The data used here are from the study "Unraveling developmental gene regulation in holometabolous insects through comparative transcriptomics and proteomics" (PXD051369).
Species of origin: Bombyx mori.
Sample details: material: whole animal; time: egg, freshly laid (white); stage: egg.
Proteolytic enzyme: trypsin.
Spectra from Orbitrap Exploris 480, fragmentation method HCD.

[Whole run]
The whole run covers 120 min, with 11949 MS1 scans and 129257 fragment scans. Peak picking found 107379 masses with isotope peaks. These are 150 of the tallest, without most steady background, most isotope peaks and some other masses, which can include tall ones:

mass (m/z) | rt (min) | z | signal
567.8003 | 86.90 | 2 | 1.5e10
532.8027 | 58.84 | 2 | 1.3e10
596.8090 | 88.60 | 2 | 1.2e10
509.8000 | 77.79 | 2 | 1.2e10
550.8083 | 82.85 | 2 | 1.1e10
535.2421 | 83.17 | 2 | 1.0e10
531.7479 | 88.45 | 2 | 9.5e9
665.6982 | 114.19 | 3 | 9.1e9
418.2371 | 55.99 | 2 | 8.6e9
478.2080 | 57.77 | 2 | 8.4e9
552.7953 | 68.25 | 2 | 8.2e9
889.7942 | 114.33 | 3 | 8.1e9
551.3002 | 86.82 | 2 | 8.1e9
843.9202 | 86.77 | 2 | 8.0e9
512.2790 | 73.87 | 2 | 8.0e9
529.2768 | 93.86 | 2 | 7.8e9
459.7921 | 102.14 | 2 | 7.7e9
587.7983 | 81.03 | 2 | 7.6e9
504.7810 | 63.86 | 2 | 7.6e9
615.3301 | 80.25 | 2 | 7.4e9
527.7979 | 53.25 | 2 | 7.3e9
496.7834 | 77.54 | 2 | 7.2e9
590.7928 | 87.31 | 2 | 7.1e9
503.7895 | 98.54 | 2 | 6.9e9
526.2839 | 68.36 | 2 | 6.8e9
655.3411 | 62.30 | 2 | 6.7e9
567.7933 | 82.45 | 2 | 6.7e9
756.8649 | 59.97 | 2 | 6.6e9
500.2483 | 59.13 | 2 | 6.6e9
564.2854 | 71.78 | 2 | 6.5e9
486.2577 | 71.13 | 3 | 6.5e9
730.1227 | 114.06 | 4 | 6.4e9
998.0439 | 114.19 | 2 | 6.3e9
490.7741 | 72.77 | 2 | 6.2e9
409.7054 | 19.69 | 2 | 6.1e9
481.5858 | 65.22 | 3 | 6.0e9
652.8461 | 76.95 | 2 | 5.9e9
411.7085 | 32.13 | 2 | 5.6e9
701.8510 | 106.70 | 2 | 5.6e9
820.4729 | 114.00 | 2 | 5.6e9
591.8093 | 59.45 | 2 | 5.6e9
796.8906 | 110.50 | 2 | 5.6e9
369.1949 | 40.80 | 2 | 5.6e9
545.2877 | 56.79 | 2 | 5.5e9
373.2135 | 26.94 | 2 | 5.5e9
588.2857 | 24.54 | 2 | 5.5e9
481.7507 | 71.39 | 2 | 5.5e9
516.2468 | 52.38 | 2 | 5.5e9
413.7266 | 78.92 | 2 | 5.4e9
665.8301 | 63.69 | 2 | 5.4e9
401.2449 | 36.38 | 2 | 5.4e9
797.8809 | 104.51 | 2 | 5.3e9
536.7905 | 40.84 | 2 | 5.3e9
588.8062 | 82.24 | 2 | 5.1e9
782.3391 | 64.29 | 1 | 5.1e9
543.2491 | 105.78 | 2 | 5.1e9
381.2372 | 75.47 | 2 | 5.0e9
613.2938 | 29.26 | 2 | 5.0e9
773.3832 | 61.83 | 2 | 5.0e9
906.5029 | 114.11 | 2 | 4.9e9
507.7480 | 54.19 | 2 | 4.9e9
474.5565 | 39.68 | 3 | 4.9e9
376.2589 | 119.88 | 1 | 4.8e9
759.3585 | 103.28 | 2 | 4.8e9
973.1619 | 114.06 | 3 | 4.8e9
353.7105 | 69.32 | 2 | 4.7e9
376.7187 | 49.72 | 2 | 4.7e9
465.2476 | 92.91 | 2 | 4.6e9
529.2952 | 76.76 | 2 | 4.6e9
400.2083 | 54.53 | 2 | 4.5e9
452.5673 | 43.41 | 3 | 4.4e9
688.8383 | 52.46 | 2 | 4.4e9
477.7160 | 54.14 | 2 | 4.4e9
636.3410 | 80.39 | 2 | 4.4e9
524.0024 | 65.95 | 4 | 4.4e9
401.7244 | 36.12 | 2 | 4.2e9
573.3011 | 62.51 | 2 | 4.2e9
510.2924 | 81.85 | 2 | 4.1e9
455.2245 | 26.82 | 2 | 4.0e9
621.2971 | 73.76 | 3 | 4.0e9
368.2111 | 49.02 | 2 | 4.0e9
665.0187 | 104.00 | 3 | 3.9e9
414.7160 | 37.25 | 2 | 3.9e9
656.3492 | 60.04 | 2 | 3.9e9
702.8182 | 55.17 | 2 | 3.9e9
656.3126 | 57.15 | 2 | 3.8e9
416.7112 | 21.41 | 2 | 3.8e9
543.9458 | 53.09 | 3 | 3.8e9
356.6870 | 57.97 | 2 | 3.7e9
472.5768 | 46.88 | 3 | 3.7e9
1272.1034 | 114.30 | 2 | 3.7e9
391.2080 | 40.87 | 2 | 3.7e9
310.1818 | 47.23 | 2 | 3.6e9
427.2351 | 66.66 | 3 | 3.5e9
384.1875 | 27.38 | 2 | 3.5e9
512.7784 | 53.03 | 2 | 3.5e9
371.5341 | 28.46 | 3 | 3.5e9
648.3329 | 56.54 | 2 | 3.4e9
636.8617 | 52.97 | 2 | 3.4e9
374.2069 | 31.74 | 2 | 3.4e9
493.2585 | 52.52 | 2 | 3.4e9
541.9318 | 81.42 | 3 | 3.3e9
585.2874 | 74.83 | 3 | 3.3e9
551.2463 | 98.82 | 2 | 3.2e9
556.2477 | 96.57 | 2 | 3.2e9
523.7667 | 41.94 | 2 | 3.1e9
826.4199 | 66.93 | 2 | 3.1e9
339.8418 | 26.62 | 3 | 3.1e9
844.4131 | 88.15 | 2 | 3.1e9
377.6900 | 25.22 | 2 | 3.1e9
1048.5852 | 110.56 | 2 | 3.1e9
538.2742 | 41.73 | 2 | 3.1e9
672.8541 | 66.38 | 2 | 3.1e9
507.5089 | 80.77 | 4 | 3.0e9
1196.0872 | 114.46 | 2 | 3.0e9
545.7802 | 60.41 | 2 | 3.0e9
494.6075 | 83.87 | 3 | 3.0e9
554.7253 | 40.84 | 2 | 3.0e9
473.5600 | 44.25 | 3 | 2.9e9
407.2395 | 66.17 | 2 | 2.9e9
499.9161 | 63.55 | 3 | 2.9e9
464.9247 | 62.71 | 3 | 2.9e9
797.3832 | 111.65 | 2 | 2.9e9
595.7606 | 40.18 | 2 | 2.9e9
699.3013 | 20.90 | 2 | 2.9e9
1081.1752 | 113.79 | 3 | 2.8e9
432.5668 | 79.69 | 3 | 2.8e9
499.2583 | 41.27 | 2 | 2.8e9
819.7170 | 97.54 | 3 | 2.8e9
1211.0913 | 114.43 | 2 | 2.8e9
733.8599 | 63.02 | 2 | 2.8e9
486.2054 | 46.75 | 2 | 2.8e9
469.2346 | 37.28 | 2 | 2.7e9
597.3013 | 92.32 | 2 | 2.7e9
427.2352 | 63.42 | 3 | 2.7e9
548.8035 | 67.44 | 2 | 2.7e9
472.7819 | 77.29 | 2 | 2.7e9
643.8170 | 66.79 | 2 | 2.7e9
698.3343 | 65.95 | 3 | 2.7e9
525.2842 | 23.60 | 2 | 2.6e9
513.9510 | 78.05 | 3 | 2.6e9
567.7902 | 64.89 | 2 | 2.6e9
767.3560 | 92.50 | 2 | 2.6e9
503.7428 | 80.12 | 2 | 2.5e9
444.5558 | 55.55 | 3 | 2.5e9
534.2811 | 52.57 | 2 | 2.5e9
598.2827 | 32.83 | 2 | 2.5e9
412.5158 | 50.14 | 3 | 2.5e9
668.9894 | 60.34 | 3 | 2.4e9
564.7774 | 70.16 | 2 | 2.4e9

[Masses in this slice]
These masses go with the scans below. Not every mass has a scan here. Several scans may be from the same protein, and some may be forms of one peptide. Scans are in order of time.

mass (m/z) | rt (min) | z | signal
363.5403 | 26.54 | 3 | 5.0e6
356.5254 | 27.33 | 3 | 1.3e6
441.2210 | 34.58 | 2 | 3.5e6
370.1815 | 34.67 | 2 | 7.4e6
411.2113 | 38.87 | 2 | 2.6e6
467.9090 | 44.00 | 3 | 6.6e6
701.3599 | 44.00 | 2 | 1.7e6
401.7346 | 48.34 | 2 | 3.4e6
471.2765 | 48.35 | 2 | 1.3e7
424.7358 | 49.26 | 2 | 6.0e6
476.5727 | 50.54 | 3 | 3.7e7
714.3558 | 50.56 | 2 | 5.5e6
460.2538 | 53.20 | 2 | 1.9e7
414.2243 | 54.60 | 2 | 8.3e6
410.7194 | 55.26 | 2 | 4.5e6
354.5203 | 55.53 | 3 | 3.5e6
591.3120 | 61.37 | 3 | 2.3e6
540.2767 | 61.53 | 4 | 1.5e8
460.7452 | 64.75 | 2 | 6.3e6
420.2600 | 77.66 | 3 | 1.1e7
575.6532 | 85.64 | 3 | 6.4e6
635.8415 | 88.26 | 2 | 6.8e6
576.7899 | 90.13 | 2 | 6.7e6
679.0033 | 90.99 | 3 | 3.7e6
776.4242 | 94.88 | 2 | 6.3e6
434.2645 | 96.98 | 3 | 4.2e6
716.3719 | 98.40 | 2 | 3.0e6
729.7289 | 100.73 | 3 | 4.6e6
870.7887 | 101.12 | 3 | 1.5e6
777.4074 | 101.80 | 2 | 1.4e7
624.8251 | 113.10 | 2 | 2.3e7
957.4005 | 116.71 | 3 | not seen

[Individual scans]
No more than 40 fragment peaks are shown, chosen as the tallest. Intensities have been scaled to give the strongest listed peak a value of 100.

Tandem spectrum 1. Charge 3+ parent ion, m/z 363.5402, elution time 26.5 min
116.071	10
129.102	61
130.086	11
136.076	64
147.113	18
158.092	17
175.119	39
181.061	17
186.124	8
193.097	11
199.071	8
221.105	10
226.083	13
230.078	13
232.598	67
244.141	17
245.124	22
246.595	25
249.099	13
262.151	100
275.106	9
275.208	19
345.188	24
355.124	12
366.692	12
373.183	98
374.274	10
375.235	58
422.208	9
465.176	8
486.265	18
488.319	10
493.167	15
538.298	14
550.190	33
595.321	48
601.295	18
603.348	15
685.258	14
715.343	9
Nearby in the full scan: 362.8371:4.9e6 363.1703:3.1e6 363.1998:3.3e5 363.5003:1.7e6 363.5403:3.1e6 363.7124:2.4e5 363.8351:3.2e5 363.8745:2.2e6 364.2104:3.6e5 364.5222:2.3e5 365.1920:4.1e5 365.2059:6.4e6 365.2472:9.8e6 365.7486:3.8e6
Rank 1: VKSDGNNVKK
Estimated probability: 0.80
From: C2H2-type domain-containing protein (A0A8R2AIE3), if the peptide is right
Fragment ions: 129.102 = y1-18, 130.086 = y1-17, 147.113 = y1, 275.208 = y2, 374.274 = y3, 486.265 = y9-18^2+, 488.319 = y4, 601.295 = b6, 715.343 = b7

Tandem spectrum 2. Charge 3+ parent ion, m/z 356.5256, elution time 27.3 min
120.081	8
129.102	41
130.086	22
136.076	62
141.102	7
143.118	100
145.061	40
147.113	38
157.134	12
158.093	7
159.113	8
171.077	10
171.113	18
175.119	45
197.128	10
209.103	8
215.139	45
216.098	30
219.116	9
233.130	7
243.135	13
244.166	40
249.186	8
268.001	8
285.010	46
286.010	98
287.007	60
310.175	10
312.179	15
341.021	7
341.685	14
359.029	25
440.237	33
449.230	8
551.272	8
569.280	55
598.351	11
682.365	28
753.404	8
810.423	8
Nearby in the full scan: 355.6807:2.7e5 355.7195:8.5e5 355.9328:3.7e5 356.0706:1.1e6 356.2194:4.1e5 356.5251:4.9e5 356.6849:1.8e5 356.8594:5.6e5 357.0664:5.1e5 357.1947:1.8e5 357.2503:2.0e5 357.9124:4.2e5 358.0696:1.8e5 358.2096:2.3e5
Rank 1: AVSGALEQHR
Estimated probability: 0.99
From: Trifunctional purine biosynthetic protein adenosine-3 (A0A8R1WJ54)
Fragment ions: 143.118 = a2, 158.093 = y1-17, 171.113 = b2, 175.119 = y1, 216.098 = internal-SGA, 312.179 = y2, 341.685 = y5^2+, 440.237 = y3, 449.230 = y8^2+, 551.272 = y4-18, 569.280 = y4, 682.365 = y5, 753.404 = y6, 810.423 = y7

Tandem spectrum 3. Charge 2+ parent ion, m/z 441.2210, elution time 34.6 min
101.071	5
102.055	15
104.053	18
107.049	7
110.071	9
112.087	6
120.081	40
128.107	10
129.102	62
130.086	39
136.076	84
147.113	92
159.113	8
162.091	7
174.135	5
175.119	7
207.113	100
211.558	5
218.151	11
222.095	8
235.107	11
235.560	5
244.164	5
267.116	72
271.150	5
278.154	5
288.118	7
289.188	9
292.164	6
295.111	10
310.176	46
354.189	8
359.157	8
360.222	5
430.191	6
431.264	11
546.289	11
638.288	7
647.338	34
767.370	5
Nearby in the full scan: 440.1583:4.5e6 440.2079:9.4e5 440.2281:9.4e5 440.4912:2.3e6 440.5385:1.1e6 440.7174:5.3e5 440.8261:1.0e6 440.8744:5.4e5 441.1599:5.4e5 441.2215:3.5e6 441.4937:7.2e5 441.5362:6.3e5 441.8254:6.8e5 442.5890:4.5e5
Rank 1: SFTDAAAAK
Estimated probability: 0.99
From: Trifunctional purine biosynthetic protein adenosine-3 (A0A8R1WJ54)
Fragment ions: 120.081 = imm(F), 129.102 = y1-18, 130.086 = y1-17, 147.113 = y1, 207.113 = a2, 218.151 = y2, 235.107 = b2, 288.118 = internal-TDA, 289.188 = y3, 359.157 = internal-TDAA, 360.222 = y4, 431.264 = y5, 546.289 = y6, 647.338 = y7

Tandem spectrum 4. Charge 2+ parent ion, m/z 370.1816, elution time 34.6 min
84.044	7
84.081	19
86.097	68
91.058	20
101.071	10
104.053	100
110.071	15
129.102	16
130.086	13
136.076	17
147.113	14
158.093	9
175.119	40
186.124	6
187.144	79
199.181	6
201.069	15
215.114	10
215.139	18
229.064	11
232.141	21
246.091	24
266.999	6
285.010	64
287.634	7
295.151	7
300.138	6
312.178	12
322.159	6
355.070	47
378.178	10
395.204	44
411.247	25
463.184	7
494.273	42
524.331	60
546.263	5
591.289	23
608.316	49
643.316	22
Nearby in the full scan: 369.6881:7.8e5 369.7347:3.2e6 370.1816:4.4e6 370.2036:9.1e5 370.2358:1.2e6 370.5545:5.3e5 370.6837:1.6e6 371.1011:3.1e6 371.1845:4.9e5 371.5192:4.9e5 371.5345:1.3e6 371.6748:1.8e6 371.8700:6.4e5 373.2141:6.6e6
Rank 1: unidentified

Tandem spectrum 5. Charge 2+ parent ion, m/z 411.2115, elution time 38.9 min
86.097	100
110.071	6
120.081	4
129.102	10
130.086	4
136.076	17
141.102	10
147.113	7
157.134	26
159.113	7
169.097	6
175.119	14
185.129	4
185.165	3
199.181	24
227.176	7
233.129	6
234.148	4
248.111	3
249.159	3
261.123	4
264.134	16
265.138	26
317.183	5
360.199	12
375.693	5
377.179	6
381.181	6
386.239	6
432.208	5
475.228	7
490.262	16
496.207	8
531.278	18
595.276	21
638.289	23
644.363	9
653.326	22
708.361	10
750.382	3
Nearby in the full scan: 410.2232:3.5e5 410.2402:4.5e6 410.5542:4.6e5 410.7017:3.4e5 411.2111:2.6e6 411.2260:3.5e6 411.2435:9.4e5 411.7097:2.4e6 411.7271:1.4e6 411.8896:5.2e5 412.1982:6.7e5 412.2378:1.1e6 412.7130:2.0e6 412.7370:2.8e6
Rank 1: APYLSDR
Estimated probability: 0.99
From: Trifunctional purine biosynthetic protein adenosine-3 (A0A8R1WJ54)
Fragment ions: 86.097 = imm(L/I), 136.076 = imm(Y), 141.102 = a2, 169.097 = b2, 175.119 = y1, 233.129 = internal-PY-28, 261.123 = internal-PY, 375.693 = y6^2+, 377.179 = y3, 490.262 = y4, 653.326 = y5, 750.382 = y6
Apparently also in the isolation window: ILVDM[+15.9949]SK, 2+, precursor 411.23. Ions: 147.113 = y1, 227.176 = b2, 234.148 = y2, 381.181 = y3, 496.207 = y4, 595.276 = y5, 708.361 = y6

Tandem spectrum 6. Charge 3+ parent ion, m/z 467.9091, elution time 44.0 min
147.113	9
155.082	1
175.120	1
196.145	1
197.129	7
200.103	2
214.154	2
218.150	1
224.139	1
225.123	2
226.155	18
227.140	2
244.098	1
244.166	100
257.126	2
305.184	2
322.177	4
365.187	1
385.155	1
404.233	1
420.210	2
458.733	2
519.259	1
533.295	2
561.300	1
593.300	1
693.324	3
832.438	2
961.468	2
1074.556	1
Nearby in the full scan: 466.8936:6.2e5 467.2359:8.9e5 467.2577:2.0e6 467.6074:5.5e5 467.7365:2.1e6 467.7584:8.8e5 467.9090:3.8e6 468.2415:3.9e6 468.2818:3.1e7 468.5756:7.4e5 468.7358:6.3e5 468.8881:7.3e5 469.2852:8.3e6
Rank 1: AGAQIEANKDWAK
Estimated probability: 0.90
From: Trifunctional purine biosynthetic protein adenosine-3 (A0A8R1WJ54)
Fragment ions: 147.113 = y1, 200.103 = b3, 218.150 = y2, 404.233 = y3, 519.259 = y4, 593.300 = y10-17^2+, 832.438 = y7, 961.468 = y8, 1074.556 = y9
Apparently also in the isolation window: QLC[+57.0215]LDGTK, 2+, precursor 467.74. Ions: 305.184 = y3, 420.210 = y4, 533.295 = y5, 693.324 = y6

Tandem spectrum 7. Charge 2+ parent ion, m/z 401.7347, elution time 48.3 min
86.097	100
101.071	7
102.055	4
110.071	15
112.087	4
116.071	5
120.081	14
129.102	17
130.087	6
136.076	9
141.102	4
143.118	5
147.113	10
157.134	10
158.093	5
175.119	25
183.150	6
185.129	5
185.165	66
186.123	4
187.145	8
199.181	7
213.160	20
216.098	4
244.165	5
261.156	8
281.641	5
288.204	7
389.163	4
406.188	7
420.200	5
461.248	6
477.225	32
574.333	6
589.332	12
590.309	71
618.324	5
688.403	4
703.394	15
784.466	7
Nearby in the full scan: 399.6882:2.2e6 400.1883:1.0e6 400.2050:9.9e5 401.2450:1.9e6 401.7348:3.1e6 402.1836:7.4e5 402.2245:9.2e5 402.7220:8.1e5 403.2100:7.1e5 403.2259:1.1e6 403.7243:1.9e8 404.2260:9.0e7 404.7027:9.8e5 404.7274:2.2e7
Rank 1: VLLAC[+57.0215]AR
Estimated probability: 0.90
From: Trifunctional purine biosynthetic protein adenosine-3 (A0A8R1WJ54)
Fragment ions: 86.097 = imm(L/I), 112.087 = imm(R-17), 157.134 = internal-LA-28, 158.093 = y1-17, 175.119 = y1, 185.129 = internal-LA, 185.165 = a2, 213.160 = b2, 389.163 = y3-17, 406.188 = y3, 477.225 = y4, 590.309 = y5, 703.394 = y6

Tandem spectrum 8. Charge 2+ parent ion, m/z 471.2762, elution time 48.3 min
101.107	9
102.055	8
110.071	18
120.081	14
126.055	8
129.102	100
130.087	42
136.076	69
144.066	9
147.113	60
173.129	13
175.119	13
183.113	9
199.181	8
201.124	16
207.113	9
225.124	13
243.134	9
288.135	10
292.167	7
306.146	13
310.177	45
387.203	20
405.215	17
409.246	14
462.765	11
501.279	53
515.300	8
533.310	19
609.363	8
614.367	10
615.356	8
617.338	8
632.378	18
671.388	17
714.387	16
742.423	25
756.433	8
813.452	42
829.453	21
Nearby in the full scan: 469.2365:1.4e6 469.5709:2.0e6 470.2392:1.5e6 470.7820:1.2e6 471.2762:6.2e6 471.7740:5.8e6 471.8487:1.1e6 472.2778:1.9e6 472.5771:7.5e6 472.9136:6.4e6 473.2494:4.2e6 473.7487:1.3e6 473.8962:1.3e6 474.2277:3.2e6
Rank 1: KGFTVVYK
Estimated probability: 0.99
From: Large ribosomal subunit protein eL28 (RpL28, Q5UAR0)
Fragment ions: 101.107 = a1, 120.081 = imm(F), 129.102 = y1-18, 130.087 = y1-17, 136.076 = imm(Y), 147.113 = y1, 173.129 = internal-TV-28, 183.113 = internal-TV-18, 201.124 = internal-TV, 288.135 = internal-GFT-18, 292.167 = y2-18, 306.146 = internal-GFT, 310.177 = y2, 405.215 = internal-GFTV, 409.246 = y3, 462.765 = p-17^2+, 515.300 = b5-18, 533.310 = b5, 609.363 = y5, 614.367 = b6-18, 615.356 = b6-17, 632.378 = b6, 756.433 = y6, 813.452 = y7

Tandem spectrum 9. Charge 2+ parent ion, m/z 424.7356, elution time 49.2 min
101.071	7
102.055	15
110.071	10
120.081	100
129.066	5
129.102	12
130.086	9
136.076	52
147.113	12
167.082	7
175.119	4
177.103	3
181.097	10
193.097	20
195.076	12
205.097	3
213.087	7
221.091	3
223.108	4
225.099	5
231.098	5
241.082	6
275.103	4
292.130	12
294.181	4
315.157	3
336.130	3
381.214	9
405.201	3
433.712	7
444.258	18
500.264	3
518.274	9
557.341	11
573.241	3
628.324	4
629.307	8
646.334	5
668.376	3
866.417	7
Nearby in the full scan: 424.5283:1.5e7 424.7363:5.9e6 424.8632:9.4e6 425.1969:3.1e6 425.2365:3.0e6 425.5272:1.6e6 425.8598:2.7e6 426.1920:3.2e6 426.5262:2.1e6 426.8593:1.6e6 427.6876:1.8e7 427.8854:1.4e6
Rank 1: YQIPTAR
Estimated probability: 0.90
From: Trifunctional purine biosynthetic protein adenosine-3 (A0A8R1WJ54)
Fragment ions: 101.071 = imm(Q), 136.076 = imm(Y), 175.119 = y1, 275.103 = b2-17, 292.130 = b2, 444.258 = y4, 557.341 = y5, 668.376 = y6-17

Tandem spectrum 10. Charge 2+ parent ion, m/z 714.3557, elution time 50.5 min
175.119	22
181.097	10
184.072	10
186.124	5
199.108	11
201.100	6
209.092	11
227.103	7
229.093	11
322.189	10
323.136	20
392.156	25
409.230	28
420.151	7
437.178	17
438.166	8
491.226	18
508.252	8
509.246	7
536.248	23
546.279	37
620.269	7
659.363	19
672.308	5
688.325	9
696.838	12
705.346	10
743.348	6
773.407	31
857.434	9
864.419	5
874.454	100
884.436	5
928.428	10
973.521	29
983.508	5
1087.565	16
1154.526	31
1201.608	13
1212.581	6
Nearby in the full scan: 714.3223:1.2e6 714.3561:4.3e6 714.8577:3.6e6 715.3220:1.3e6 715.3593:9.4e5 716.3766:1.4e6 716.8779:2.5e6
Rank 1: EPNNVTNLHSFR
Estimated probability: 0.99
From: Large ribosomal subunit protein eL28 (RpL28, Q5UAR0)
Fragment ions: 175.119 = y1, 199.108 = a2, 201.100 = internal-NN-28, 209.092 = b2-18, 227.103 = b2, 229.093 = internal-NN, 322.189 = y2, 323.136 = b3-18, 437.178 = b4-18, 438.166 = b4-17, 536.248 = b5-18, 546.279 = y4, 659.363 = y5, 705.346 = p-18^2+, 773.407 = y6, 857.434 = y7-17, 864.419 = b8-18, 874.454 = y7, 973.521 = y8, 1087.565 = y9, 1201.608 = y10

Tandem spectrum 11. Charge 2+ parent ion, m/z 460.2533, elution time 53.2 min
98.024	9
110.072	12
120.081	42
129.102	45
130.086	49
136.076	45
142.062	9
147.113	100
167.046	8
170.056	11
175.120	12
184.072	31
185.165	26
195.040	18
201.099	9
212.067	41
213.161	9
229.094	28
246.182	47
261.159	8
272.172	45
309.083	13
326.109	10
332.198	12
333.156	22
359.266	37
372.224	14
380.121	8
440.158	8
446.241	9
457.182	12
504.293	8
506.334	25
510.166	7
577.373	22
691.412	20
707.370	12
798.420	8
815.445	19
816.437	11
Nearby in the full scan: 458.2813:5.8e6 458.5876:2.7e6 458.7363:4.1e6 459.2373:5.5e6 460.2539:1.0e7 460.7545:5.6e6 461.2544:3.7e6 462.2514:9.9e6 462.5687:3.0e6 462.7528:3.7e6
Rank 1: NNNAFLVK
Estimated probability: 0.99
From: Large ribosomal subunit protein eL28 (RpL28, Q5UAR0)
Fragment ions: 120.081 = imm(F), 129.102 = y1-18, 130.086 = y1-17, 147.113 = y1, 185.165 = internal-LV-28, 201.099 = a2, 212.067 = b2-17, 213.161 = internal-LV, 229.094 = b2, 246.182 = y2, 261.159 = internal-FL, 326.109 = b3-17, 332.198 = internal-AFL, 333.156 = internal-NAF, 359.266 = y3, 446.241 = internal-NAFL, 506.334 = y4, 577.373 = y5, 691.412 = y6

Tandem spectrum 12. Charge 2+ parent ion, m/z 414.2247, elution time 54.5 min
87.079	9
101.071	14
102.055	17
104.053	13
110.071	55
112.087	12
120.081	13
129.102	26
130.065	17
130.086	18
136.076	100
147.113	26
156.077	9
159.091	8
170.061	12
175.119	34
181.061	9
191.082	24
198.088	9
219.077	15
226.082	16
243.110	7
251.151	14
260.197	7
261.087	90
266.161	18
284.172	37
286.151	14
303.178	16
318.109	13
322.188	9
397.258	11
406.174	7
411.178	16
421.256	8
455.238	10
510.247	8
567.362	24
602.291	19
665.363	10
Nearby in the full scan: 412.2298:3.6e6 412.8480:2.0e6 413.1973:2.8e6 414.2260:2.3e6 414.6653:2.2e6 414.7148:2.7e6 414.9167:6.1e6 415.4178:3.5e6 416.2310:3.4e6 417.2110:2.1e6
Rank 1: YN[-17.0265]GLIHK
Estimated probability: 0.75
From: Large ribosomal subunit protein eL28 (RpL28, Q5UAR0), if the peptide is right
Fragment ions: 110.071 = imm(H), 129.102 = y1-18, 130.086 = y1-17, 136.076 = imm(Y), 147.113 = y1, 251.151 = internal-IH, 261.087 = b2, 266.161 = y2-18, 284.172 = y2, 318.109 = b3, 397.258 = y3, 421.256 = internal-GLIH, 567.362 = y5

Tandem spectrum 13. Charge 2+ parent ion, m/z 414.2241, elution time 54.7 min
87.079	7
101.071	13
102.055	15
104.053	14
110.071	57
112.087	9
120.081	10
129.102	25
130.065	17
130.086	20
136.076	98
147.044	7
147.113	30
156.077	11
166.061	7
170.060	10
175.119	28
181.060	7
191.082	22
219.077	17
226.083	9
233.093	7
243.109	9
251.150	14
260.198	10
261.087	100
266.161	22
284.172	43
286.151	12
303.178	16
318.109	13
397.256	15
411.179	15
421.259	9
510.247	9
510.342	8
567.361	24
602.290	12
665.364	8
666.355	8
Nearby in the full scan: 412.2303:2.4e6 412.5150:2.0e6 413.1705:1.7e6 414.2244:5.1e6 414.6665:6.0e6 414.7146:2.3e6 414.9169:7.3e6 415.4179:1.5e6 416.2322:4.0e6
Rank 1: YN[-17.0265]GLIHK
Estimated probability: 0.75
From: Large ribosomal subunit protein eL28 (RpL28, Q5UAR0), if the peptide is right
Fragment ions: 110.071 = imm(H), 129.102 = y1-18, 130.086 = y1-17, 136.076 = imm(Y), 147.113 = y1, 233.093 = a2, 251.150 = internal-IH, 261.087 = b2, 266.161 = y2-18, 284.172 = y2, 318.109 = b3, 397.256 = y3, 421.259 = internal-GLIH, 510.342 = y4, 567.361 = y5

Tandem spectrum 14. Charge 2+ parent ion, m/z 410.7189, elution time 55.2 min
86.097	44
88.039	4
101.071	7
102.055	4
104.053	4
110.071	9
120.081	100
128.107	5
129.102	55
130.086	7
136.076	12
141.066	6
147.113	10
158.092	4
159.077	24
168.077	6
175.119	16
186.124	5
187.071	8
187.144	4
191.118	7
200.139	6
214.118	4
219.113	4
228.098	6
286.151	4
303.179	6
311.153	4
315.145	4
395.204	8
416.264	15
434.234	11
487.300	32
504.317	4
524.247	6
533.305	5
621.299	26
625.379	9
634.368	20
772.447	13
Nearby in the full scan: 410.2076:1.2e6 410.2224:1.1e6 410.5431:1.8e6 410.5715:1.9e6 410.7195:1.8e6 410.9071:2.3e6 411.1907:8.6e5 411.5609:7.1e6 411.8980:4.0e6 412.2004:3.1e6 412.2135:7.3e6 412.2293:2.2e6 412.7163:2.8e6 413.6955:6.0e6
Rank 1: DAFALQR
Estimated probability: 0.99
From: Trifunctional purine biosynthetic protein adenosine-3 (A0A8R1WJ54)
Fragment ions: 86.097 = imm(L/I), 88.039 = a1, 101.071 = imm(Q), 120.081 = imm(F), 158.092 = y1-17, 159.077 = a2, 175.119 = y1, 187.071 = b2, 191.118 = internal-AF-28, 219.113 = internal-AF, 286.151 = y2-17, 303.179 = y2, 416.264 = y3, 487.300 = y4, 634.368 = y5

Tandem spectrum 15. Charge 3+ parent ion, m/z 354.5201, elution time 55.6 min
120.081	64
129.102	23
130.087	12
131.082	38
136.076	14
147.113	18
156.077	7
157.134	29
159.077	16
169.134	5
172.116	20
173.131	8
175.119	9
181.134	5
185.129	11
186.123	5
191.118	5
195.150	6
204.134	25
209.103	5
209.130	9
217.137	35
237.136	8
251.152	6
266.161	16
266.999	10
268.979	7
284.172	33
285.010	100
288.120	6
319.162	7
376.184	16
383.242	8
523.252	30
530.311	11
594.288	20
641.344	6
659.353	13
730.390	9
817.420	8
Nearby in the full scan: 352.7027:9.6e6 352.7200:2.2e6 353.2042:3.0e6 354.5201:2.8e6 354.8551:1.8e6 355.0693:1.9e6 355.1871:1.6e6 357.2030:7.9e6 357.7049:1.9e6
Rank 1: MLSAEFVHK
Estimated probability: 0.99
From: Trifunctional purine biosynthetic protein adenosine-3 (A0A8R1WJ54)
Fragment ions: 120.081 = imm(F), 129.102 = y1-18, 130.087 = y1-17, 147.113 = y1, 217.137 = a2, 266.161 = y2-18, 284.172 = y2, 288.120 = internal-SAE, 383.242 = y3, 530.311 = y4, 641.344 = y5-18, 659.353 = y5, 730.390 = y6, 817.420 = y7

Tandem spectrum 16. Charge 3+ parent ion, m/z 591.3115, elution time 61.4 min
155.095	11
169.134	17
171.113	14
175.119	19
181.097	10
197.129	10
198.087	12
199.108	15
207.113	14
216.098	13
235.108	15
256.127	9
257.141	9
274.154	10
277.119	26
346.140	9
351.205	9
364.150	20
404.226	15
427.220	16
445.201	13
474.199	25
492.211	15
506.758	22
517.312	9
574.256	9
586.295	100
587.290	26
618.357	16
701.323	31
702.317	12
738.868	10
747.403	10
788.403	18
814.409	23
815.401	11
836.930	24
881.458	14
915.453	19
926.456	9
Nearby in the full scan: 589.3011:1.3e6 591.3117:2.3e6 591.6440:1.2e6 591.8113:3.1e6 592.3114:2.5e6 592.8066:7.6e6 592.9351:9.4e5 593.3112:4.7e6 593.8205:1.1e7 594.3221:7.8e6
Rank 1: VPVLRDDTEETLTQR
Estimated probability: 0.99
From: Trifunctional purine biosynthetic protein adenosine-3 (A0A8R1WJ54)
Fragment ions: 169.134 = a2, 175.119 = y1, 197.129 = b2, 404.226 = y3, 517.312 = y4, 618.357 = y5, 738.868 = y12^2+, 747.403 = y6, 788.403 = y13^2+, 836.930 = y14^2+
Apparently also in the isolation window: LGPTLDPANER, 2+, precursor 591.81. Ions: 171.113 = b2, 586.295 = y5, 701.323 = y6, 814.409 = y7, 915.453 = y8

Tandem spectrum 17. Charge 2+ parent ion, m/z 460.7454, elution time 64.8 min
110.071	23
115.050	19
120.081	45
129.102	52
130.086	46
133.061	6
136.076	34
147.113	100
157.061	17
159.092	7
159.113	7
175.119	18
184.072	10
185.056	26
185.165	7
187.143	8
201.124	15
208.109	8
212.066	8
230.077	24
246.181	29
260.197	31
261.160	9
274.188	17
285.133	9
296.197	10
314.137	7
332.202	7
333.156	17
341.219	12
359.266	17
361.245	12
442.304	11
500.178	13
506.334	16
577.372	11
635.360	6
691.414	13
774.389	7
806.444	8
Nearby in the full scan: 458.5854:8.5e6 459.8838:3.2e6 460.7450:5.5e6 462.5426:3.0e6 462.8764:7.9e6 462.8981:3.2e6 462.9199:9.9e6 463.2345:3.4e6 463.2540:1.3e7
Relative to scan 11, this peptide measures about 0.98 Da heavier. Recurring here: that scan's y1, y2, y3, y4, y5 and y6. Shifted by that mass: scan 11's b2 to 230.077.
Rank 1: NN[+0.9840]NAFLVK
Estimated probability: 0.90
Alternative assignments: N[+0.9840]NNAFLVK 0.10
The fragments leave the site open.
From: Large ribosomal subunit protein eL28 (RpL28, Q5UAR0)
Fragment ions (first sequence): 120.081 = imm(F), 129.102 = y1-18, 130.086 = y1-17, 147.113 = y1, 212.066 = b2-18, 230.077 = b2, 246.181 = y2, 261.160 = internal-FL, 333.156 = internal-NAF, 359.266 = y3, 506.334 = y4, 577.372 = y5, 691.414 = y6, 806.444 = y7

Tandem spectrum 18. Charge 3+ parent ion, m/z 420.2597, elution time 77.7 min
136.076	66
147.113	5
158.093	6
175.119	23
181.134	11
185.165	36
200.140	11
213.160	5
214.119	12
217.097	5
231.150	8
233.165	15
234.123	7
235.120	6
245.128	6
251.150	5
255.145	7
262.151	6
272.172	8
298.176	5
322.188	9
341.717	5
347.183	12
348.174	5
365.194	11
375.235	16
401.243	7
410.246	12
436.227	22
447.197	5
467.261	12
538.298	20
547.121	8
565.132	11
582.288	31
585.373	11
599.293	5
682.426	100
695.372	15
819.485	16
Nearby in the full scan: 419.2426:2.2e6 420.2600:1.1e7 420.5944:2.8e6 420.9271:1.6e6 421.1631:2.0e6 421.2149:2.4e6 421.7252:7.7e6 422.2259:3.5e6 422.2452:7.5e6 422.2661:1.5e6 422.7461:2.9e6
Rank 1: LVNIHPSLLPR
Estimated probability: 0.99
From: Trifunctional purine biosynthetic protein adenosine-3 (A0A8R1WJ54)
Fragment ions: 158.093 = y1-17, 175.119 = y1, 185.165 = a2, 213.160 = b2, 214.119 = internal-VN, 235.120 = internal-HP, 251.150 = internal-IH, 255.145 = y2-17, 272.172 = y2, 298.176 = internal-PSL, 341.717 = y6^2+, 365.194 = internal-NIH, 401.243 = y7-18^2+, 410.246 = y7^2+, 585.373 = y5, 682.426 = y6, 819.485 = y7

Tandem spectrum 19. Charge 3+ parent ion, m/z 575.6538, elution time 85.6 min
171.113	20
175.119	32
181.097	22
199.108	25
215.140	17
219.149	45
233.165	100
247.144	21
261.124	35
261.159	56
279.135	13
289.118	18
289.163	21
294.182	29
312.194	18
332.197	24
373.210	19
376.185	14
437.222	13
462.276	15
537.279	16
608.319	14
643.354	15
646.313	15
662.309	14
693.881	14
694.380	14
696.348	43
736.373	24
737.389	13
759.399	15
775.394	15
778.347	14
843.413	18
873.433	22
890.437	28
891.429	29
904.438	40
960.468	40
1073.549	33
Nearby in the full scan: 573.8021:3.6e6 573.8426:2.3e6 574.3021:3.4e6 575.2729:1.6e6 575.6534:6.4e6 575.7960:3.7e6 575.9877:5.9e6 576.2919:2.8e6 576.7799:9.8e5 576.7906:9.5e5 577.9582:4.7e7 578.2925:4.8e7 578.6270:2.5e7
Rank 1: AGIPTLVLSHQQFASR
Estimated probability: 0.99
From: Trifunctional purine biosynthetic protein adenosine-3 (A0A8R1WJ54)
Fragment ions: 175.119 = y1, 294.182 = internal-IPT-18, 312.194 = internal-IPT, 437.222 = y7^2+, 537.279 = y9^2+, 608.319 = y5, 643.354 = y11^2+, 693.881 = y12^2+, 694.380 = y12^2+ M+1, 736.373 = y6, 873.433 = y7, 960.468 = y8, 1073.549 = y9

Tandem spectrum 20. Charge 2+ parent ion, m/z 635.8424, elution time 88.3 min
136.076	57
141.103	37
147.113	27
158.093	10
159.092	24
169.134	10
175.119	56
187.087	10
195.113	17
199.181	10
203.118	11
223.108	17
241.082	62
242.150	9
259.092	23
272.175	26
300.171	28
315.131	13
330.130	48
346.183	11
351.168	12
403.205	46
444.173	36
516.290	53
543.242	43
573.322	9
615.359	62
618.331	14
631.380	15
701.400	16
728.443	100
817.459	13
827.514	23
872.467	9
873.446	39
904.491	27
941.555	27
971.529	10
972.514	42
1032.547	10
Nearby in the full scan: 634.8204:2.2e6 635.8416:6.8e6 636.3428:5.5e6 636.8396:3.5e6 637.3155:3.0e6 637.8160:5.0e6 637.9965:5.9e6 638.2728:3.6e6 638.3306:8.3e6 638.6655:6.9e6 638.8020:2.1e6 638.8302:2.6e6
Rank 1: [+42.0106]-SEANVLVIGGGGR
Estimated probability: 0.99
From: Trifunctional purine biosynthetic protein adenosine-3 (A0A8R1WJ54)
Fragment ions: 158.093 = y1-17, 175.119 = y1, 241.082 = b2-18, 259.092 = b2, 315.131 = internal-EAN, 330.130 = b3, 346.183 = y4, 403.205 = y5, 444.173 = b4, 516.290 = y6, 543.242 = b5, 615.359 = y7, 728.443 = y8, 827.514 = y9, 941.555 = y10

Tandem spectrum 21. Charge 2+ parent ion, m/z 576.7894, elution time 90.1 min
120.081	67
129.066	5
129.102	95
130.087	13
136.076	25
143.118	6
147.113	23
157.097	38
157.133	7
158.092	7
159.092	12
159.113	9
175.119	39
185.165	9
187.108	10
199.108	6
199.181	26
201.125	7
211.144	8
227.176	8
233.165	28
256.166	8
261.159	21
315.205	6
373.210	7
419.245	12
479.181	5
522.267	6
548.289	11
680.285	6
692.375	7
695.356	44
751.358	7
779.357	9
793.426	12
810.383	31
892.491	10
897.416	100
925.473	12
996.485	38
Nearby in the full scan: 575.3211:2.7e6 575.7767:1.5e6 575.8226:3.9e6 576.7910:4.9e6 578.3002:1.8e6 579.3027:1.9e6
Rank 1: GVVSDFEMLR
Estimated probability: 0.99
From: Trifunctional purine biosynthetic protein adenosine-3 (A0A8R1WJ54)
Fragment ions: 120.081 = imm(F), 129.102 = a2, 157.097 = b2, 158.092 = y1-17, 159.113 = internal-VS-28, 175.119 = y1, 187.108 = internal-VS, 256.166 = b3, 419.245 = y3, 479.181 = internal-SDFE, 548.289 = y4, 695.356 = y5, 810.383 = y6, 897.416 = y7, 996.485 = y8
Apparently also in the isolation window: LFVTGLPYSR, 2+, precursor 576.83. Ions: 261.159 = b2, 522.267 = y4, 692.375 = y6, 793.426 = y7, 892.491 = y8

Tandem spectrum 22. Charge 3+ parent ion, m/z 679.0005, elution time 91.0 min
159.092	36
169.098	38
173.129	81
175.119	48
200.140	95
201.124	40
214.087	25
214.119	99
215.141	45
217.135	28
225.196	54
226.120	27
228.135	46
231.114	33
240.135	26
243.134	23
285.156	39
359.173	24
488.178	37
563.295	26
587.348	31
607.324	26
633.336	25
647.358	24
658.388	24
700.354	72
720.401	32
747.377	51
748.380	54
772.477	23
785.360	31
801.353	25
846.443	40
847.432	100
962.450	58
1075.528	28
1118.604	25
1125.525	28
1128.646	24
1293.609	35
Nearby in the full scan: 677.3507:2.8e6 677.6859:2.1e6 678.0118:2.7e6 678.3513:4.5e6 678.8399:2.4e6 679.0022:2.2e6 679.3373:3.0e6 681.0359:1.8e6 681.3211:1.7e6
Rank 1: AAAAAATAAASMIDFPGAHYR at M+1
Estimated probability: 0.90
From: Trifunctional purine biosynthetic protein adenosine-3 (A0A8R1WJ54)
Fragment ions: 175.119 = y1, 214.119 = b3, 226.120 = internal-PGA, 285.156 = b4, 700.354 = y6, 962.450 = y8, 1075.528 = y9, 1293.609 = y11

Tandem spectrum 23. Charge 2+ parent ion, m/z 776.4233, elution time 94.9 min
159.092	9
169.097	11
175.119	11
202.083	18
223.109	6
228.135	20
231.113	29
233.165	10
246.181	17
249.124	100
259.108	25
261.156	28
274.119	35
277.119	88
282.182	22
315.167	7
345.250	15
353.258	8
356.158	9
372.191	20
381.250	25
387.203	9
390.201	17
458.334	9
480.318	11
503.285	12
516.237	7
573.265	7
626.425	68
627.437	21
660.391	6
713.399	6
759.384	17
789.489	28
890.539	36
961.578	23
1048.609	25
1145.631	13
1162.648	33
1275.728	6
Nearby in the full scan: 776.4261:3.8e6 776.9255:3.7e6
Rank 1: EFINSATYPALVVK
Estimated probability: 0.99
From: Trifunctional purine biosynthetic protein adenosine-3 (A0A8R1WJ54)
Fragment ions: 169.097 = internal-PA, 202.083 = internal-NS, 228.135 = internal-IN, 246.181 = y2, 249.124 = a2, 259.108 = b2-18, 277.119 = b2, 282.182 = internal-PAL, 315.167 = internal-INS, 345.250 = y3, 372.191 = b3-18, 381.250 = internal-PALV, 390.201 = b3, 458.334 = y4, 480.318 = internal-PALVV, 573.265 = b5-18, 626.425 = y6, 789.489 = y7, 890.539 = y8, 961.578 = y9, 1048.609 = y10, 1145.631 = y11-17, 1162.648 = y11, 1275.728 = y12

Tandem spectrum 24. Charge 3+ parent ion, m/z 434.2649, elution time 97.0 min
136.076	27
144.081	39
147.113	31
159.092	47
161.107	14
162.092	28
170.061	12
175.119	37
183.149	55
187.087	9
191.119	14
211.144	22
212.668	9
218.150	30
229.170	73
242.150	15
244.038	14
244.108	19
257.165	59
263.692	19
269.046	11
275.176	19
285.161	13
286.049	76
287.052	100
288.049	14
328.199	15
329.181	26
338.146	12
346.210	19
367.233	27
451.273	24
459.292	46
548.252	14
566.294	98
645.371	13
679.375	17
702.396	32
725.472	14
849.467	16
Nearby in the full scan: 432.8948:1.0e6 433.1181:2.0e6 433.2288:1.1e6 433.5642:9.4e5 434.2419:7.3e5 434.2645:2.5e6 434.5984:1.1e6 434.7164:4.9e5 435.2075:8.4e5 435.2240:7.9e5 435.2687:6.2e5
Rank 1: IKPIFGWLQAK
Estimated probability: 0.99
From: Trifunctional purine biosynthetic protein adenosine-3 (A0A8R1WJ54)
Fragment ions: 147.113 = y1, 159.092 = imm(W), 218.150 = y2, 328.199 = y3-18, 329.181 = y3-17, 346.210 = y3, 459.292 = y4, 645.371 = y5, 702.396 = y6, 849.467 = y7

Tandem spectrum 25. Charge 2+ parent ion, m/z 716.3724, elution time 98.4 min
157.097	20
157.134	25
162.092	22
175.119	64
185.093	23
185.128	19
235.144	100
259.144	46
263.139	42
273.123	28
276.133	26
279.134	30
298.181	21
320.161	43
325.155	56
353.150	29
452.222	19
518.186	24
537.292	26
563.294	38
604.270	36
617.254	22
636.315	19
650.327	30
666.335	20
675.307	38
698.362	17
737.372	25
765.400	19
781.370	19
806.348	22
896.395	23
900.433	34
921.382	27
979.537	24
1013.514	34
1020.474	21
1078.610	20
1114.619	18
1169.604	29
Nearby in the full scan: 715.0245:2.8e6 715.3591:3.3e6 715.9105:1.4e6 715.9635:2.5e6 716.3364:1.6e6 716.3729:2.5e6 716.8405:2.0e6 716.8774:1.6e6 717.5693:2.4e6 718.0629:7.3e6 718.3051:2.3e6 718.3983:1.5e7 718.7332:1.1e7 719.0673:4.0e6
Rank 1: YVGVLYAGMMVTK
Estimated probability: 0.99
From: Trifunctional purine biosynthetic protein adenosine-3 (A0A8R1WJ54)
Fragment ions: 235.144 = a2, 263.139 = b2, 320.161 = b3, 325.155 = y6-17^2+, 666.335 = y6, 737.372 = y7, 900.433 = y8, 1013.514 = y9, 1169.604 = y11
Apparently also in the isolation window: AIVMAHAPDHVEFSVSFQDMSPQYR, 4+, precursor 716.34. Ions: 175.119 = y1, 185.128 = b2, 563.294 = y4, 650.327 = y5, 781.370 = y6, 896.395 = y7

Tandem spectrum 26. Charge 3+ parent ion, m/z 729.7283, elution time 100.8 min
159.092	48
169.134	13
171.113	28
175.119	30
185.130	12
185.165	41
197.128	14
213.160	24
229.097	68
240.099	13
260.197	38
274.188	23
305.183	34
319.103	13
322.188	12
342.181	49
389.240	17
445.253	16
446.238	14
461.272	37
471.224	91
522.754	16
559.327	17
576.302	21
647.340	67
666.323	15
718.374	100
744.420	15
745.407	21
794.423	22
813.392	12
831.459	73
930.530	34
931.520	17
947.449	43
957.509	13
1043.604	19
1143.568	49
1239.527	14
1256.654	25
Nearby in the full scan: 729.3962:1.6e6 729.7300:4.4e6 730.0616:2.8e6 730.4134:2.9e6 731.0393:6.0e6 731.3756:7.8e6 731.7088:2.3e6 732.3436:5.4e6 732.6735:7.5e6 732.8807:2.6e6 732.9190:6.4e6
Rank 1: AVEQEFKDPVLVLAADGVGTK at M+1
Estimated probability: 0.99
From: Trifunctional purine biosynthetic protein adenosine-3 (A0A8R1WJ54)
Fragment ions: 169.134 = internal-PV-28, 171.113 = b2, 185.130 = internal-LA, 185.165 = internal-VL-28, 197.128 = internal-PV, 213.160 = internal-VL, 305.183 = y3, 461.272 = y5, 522.754 = b9^2+, 576.302 = y6, 647.340 = y7, 718.374 = y8, 831.459 = y9, 930.530 = y10, 947.449 = b8, 1043.604 = y11, 1143.568 = b10, 1256.654 = b11

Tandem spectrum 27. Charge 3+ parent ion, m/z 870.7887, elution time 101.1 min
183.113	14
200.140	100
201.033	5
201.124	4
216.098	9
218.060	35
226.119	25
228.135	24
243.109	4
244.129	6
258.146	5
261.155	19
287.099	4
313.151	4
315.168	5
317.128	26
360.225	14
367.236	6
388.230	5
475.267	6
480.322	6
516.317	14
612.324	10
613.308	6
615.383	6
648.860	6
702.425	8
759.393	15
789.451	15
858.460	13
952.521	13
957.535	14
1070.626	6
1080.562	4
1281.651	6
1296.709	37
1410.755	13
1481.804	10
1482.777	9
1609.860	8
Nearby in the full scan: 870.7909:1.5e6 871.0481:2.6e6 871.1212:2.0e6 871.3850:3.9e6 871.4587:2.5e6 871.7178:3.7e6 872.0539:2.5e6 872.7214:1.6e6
Rank 1: GC[+57.0215]VISGLSQVQANPEIVVFHSGVGR
Estimated probability: 0.99
From: Trifunctional purine biosynthetic protein adenosine-3 (A0A8R1WJ54)
Fragment ions: 218.060 = b2, 226.119 = internal-SGV-18, 244.129 = internal-SGV, 258.146 = internal-ISG, 315.168 = internal-SQV, 317.128 = b3, 388.230 = y4, 475.267 = y5, 612.324 = y6, 648.860 = y12^2+, 759.393 = y7, 858.460 = y8, 957.535 = y9, 1070.626 = y10, 1296.709 = y12, 1410.755 = y13, 1481.804 = y14, 1609.860 = y15

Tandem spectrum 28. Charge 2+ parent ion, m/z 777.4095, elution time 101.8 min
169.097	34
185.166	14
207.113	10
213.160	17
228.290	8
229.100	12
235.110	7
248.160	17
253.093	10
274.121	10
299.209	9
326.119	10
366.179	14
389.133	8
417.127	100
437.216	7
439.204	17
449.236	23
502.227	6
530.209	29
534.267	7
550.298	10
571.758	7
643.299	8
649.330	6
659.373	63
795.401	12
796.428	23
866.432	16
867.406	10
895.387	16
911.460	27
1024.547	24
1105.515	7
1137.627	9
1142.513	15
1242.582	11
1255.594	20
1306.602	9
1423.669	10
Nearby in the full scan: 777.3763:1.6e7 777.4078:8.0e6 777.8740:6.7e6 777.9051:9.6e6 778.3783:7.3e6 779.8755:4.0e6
Rank 1: VLVDNFASAVDFTR
Estimated probability: 0.90
From: Trifunctional purine biosynthetic protein adenosine-3 (A0A8R1WJ54)
Fragment ions: 185.166 = a2, 213.160 = b2, 795.401 = y7, 866.432 = y8, 1242.582 = y11

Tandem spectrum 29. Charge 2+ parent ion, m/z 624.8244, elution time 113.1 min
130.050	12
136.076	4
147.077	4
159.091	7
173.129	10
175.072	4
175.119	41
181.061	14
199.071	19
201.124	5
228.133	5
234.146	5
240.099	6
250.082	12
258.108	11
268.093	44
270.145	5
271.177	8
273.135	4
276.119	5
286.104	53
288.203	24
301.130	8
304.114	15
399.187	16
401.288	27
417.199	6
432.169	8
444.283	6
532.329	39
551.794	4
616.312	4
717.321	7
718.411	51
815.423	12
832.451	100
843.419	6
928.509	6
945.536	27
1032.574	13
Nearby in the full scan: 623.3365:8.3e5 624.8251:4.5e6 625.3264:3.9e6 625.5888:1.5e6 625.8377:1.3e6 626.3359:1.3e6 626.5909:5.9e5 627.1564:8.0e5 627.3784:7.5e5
Rank 1: [+42.0106]-SSSLNWMIIR
Estimated probability: 0.99
From: Large ribosomal subunit protein eL28 (RpL28, Q5UAR0)
Fragment ions: 130.050 = b1, 147.077 = internal-SS-28, 159.091 = imm(W), 173.129 = internal-SL-28, 175.072 = internal-SS, 175.119 = y1, 199.071 = b2-18, 201.124 = internal-SL, 228.133 = internal-LN, 271.177 = y2-17, 273.135 = internal-NW-28, 276.119 = a3, 286.104 = b3-18, 288.203 = y2, 301.130 = internal-NW, 304.114 = b3, 399.187 = b4-18, 401.288 = y3, 417.199 = b4, 432.169 = internal-NWM, 532.329 = y4, 551.794 = y9-17^2+, 616.312 = p-17^2+, 717.321 = b6, 718.411 = y5, 815.423 = y6-17, 832.451 = y6, 928.509 = y7-17, 945.536 = y7, 1032.574 = y8

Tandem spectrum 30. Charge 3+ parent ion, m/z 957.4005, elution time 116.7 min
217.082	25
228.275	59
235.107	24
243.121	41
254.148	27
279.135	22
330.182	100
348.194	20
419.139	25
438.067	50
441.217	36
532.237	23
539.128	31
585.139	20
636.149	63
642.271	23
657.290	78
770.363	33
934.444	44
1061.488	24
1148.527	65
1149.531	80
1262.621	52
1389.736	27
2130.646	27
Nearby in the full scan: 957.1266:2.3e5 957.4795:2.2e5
Rank 1: unidentified

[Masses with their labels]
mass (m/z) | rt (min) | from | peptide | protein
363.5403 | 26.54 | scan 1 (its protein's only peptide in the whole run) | VKSDGNNVKK (uncertain) | C2H2-type domain-containing protein (A0A8R2AIE3), if the peptide is right (rests on one peptide)
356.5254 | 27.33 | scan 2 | AVSGALEQHR | Trifunctional purine biosynthetic protein adenosine-3 (A0A8R1WJ54)
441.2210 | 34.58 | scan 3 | SFTDAAAAK | Trifunctional purine biosynthetic protein adenosine-3 (A0A8R1WJ54)
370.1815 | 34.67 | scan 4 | no label | -
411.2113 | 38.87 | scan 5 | APYLSDR | Trifunctional purine biosynthetic protein adenosine-3 (A0A8R1WJ54)
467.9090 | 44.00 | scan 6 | AGAQIEANKDWAK | Trifunctional purine biosynthetic protein adenosine-3 (A0A8R1WJ54)
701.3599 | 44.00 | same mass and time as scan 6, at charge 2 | AGAQIEANKDWAK | Trifunctional purine biosynthetic protein adenosine-3 (A0A8R1WJ54)
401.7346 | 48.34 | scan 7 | VLLAC[+57.0215]AR | Trifunctional purine biosynthetic protein adenosine-3 (A0A8R1WJ54)
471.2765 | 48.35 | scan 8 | KGFTVVYK | RpL28
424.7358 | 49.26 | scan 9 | YQIPTAR | Trifunctional purine biosynthetic protein adenosine-3 (A0A8R1WJ54)
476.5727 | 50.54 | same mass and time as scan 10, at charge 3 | EPNNVTNLHSFR | RpL28
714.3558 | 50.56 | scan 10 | EPNNVTNLHSFR | RpL28
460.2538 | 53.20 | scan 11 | NNNAFLVK | RpL28
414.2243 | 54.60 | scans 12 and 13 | YN[-17.0265]GLIHK (uncertain) | RpL28, if the peptide is right
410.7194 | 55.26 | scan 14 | DAFALQR | Trifunctional purine biosynthetic protein adenosine-3 (A0A8R1WJ54)
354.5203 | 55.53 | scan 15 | MLSAEFVHK | Trifunctional purine biosynthetic protein adenosine-3 (A0A8R1WJ54)
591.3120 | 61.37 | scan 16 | VPVLRDDTEETLTQR | Trifunctional purine biosynthetic protein adenosine-3 (A0A8R1WJ54)
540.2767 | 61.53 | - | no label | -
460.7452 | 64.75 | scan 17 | NN[+0.9840]NAFLVK (site uncertain) | RpL28
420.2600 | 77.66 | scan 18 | LVNIHPSLLPR | Trifunctional purine biosynthetic protein adenosine-3 (A0A8R1WJ54)
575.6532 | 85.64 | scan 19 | AGIPTLVLSHQQFASR | Trifunctional purine biosynthetic protein adenosine-3 (A0A8R1WJ54)
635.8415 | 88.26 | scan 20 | [+42.0106]-SEANVLVIGGGGR | Trifunctional purine biosynthetic protein adenosine-3 (A0A8R1WJ54)
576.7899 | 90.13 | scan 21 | GVVSDFEMLR | Trifunctional purine biosynthetic protein adenosine-3 (A0A8R1WJ54)
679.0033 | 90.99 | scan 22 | AAAAAATAAASMIDFPGAHYR at M+1 | Trifunctional purine biosynthetic protein adenosine-3 (A0A8R1WJ54)
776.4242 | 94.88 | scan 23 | EFINSATYPALVVK | Trifunctional purine biosynthetic protein adenosine-3 (A0A8R1WJ54)
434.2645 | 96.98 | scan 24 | IKPIFGWLQAK | Trifunctional purine biosynthetic protein adenosine-3 (A0A8R1WJ54)
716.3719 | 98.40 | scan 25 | YVGVLYAGMMVTK | Trifunctional purine biosynthetic protein adenosine-3 (A0A8R1WJ54)
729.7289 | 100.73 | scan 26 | AVEQEFKDPVLVLAADGVGTK at M+1 | Trifunctional purine biosynthetic protein adenosine-3 (A0A8R1WJ54)
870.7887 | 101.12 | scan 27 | GC[+57.0215]VISGLSQVQANPEIVVFHSGVGR | Trifunctional purine biosynthetic protein adenosine-3 (A0A8R1WJ54)
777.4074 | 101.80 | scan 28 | VLVDNFASAVDFTR | Trifunctional purine biosynthetic protein adenosine-3 (A0A8R1WJ54)
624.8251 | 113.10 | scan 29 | [+42.0106]-SSSLNWMIIR | RpL28
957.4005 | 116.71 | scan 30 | no label | -

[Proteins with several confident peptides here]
- Scans 2, 3, 5, 6, 7, 9, 14, 15, 16, 18, 19, 20, 21, 22, 23, 24, 25, 26, 27 and 28: 20 peptides of Trifunctional purine biosynthetic protein adenosine-3 (A0A8R1WJ54). These scans cover residues 2-14, 100-112, 118-124, 127-149, 270-282, 352-376, 389-395, 401-421, 709-729, 787-793, 846-866, 1141-1154, 1202-1208, 1212-1227, 1233-1242, 1254-1262, 1267-1277 and 1317-1331 of its 1364 residues.
- Scans 8, 10, 11, 17 and 29: 4 peptides of Large ribosomal subunit protein eL28 (RpL28, Q5UAR0). These scans cover residues 2-19, 30-41 and 60-67 of its 139 residues. Scans 12 and 13 may belong here too.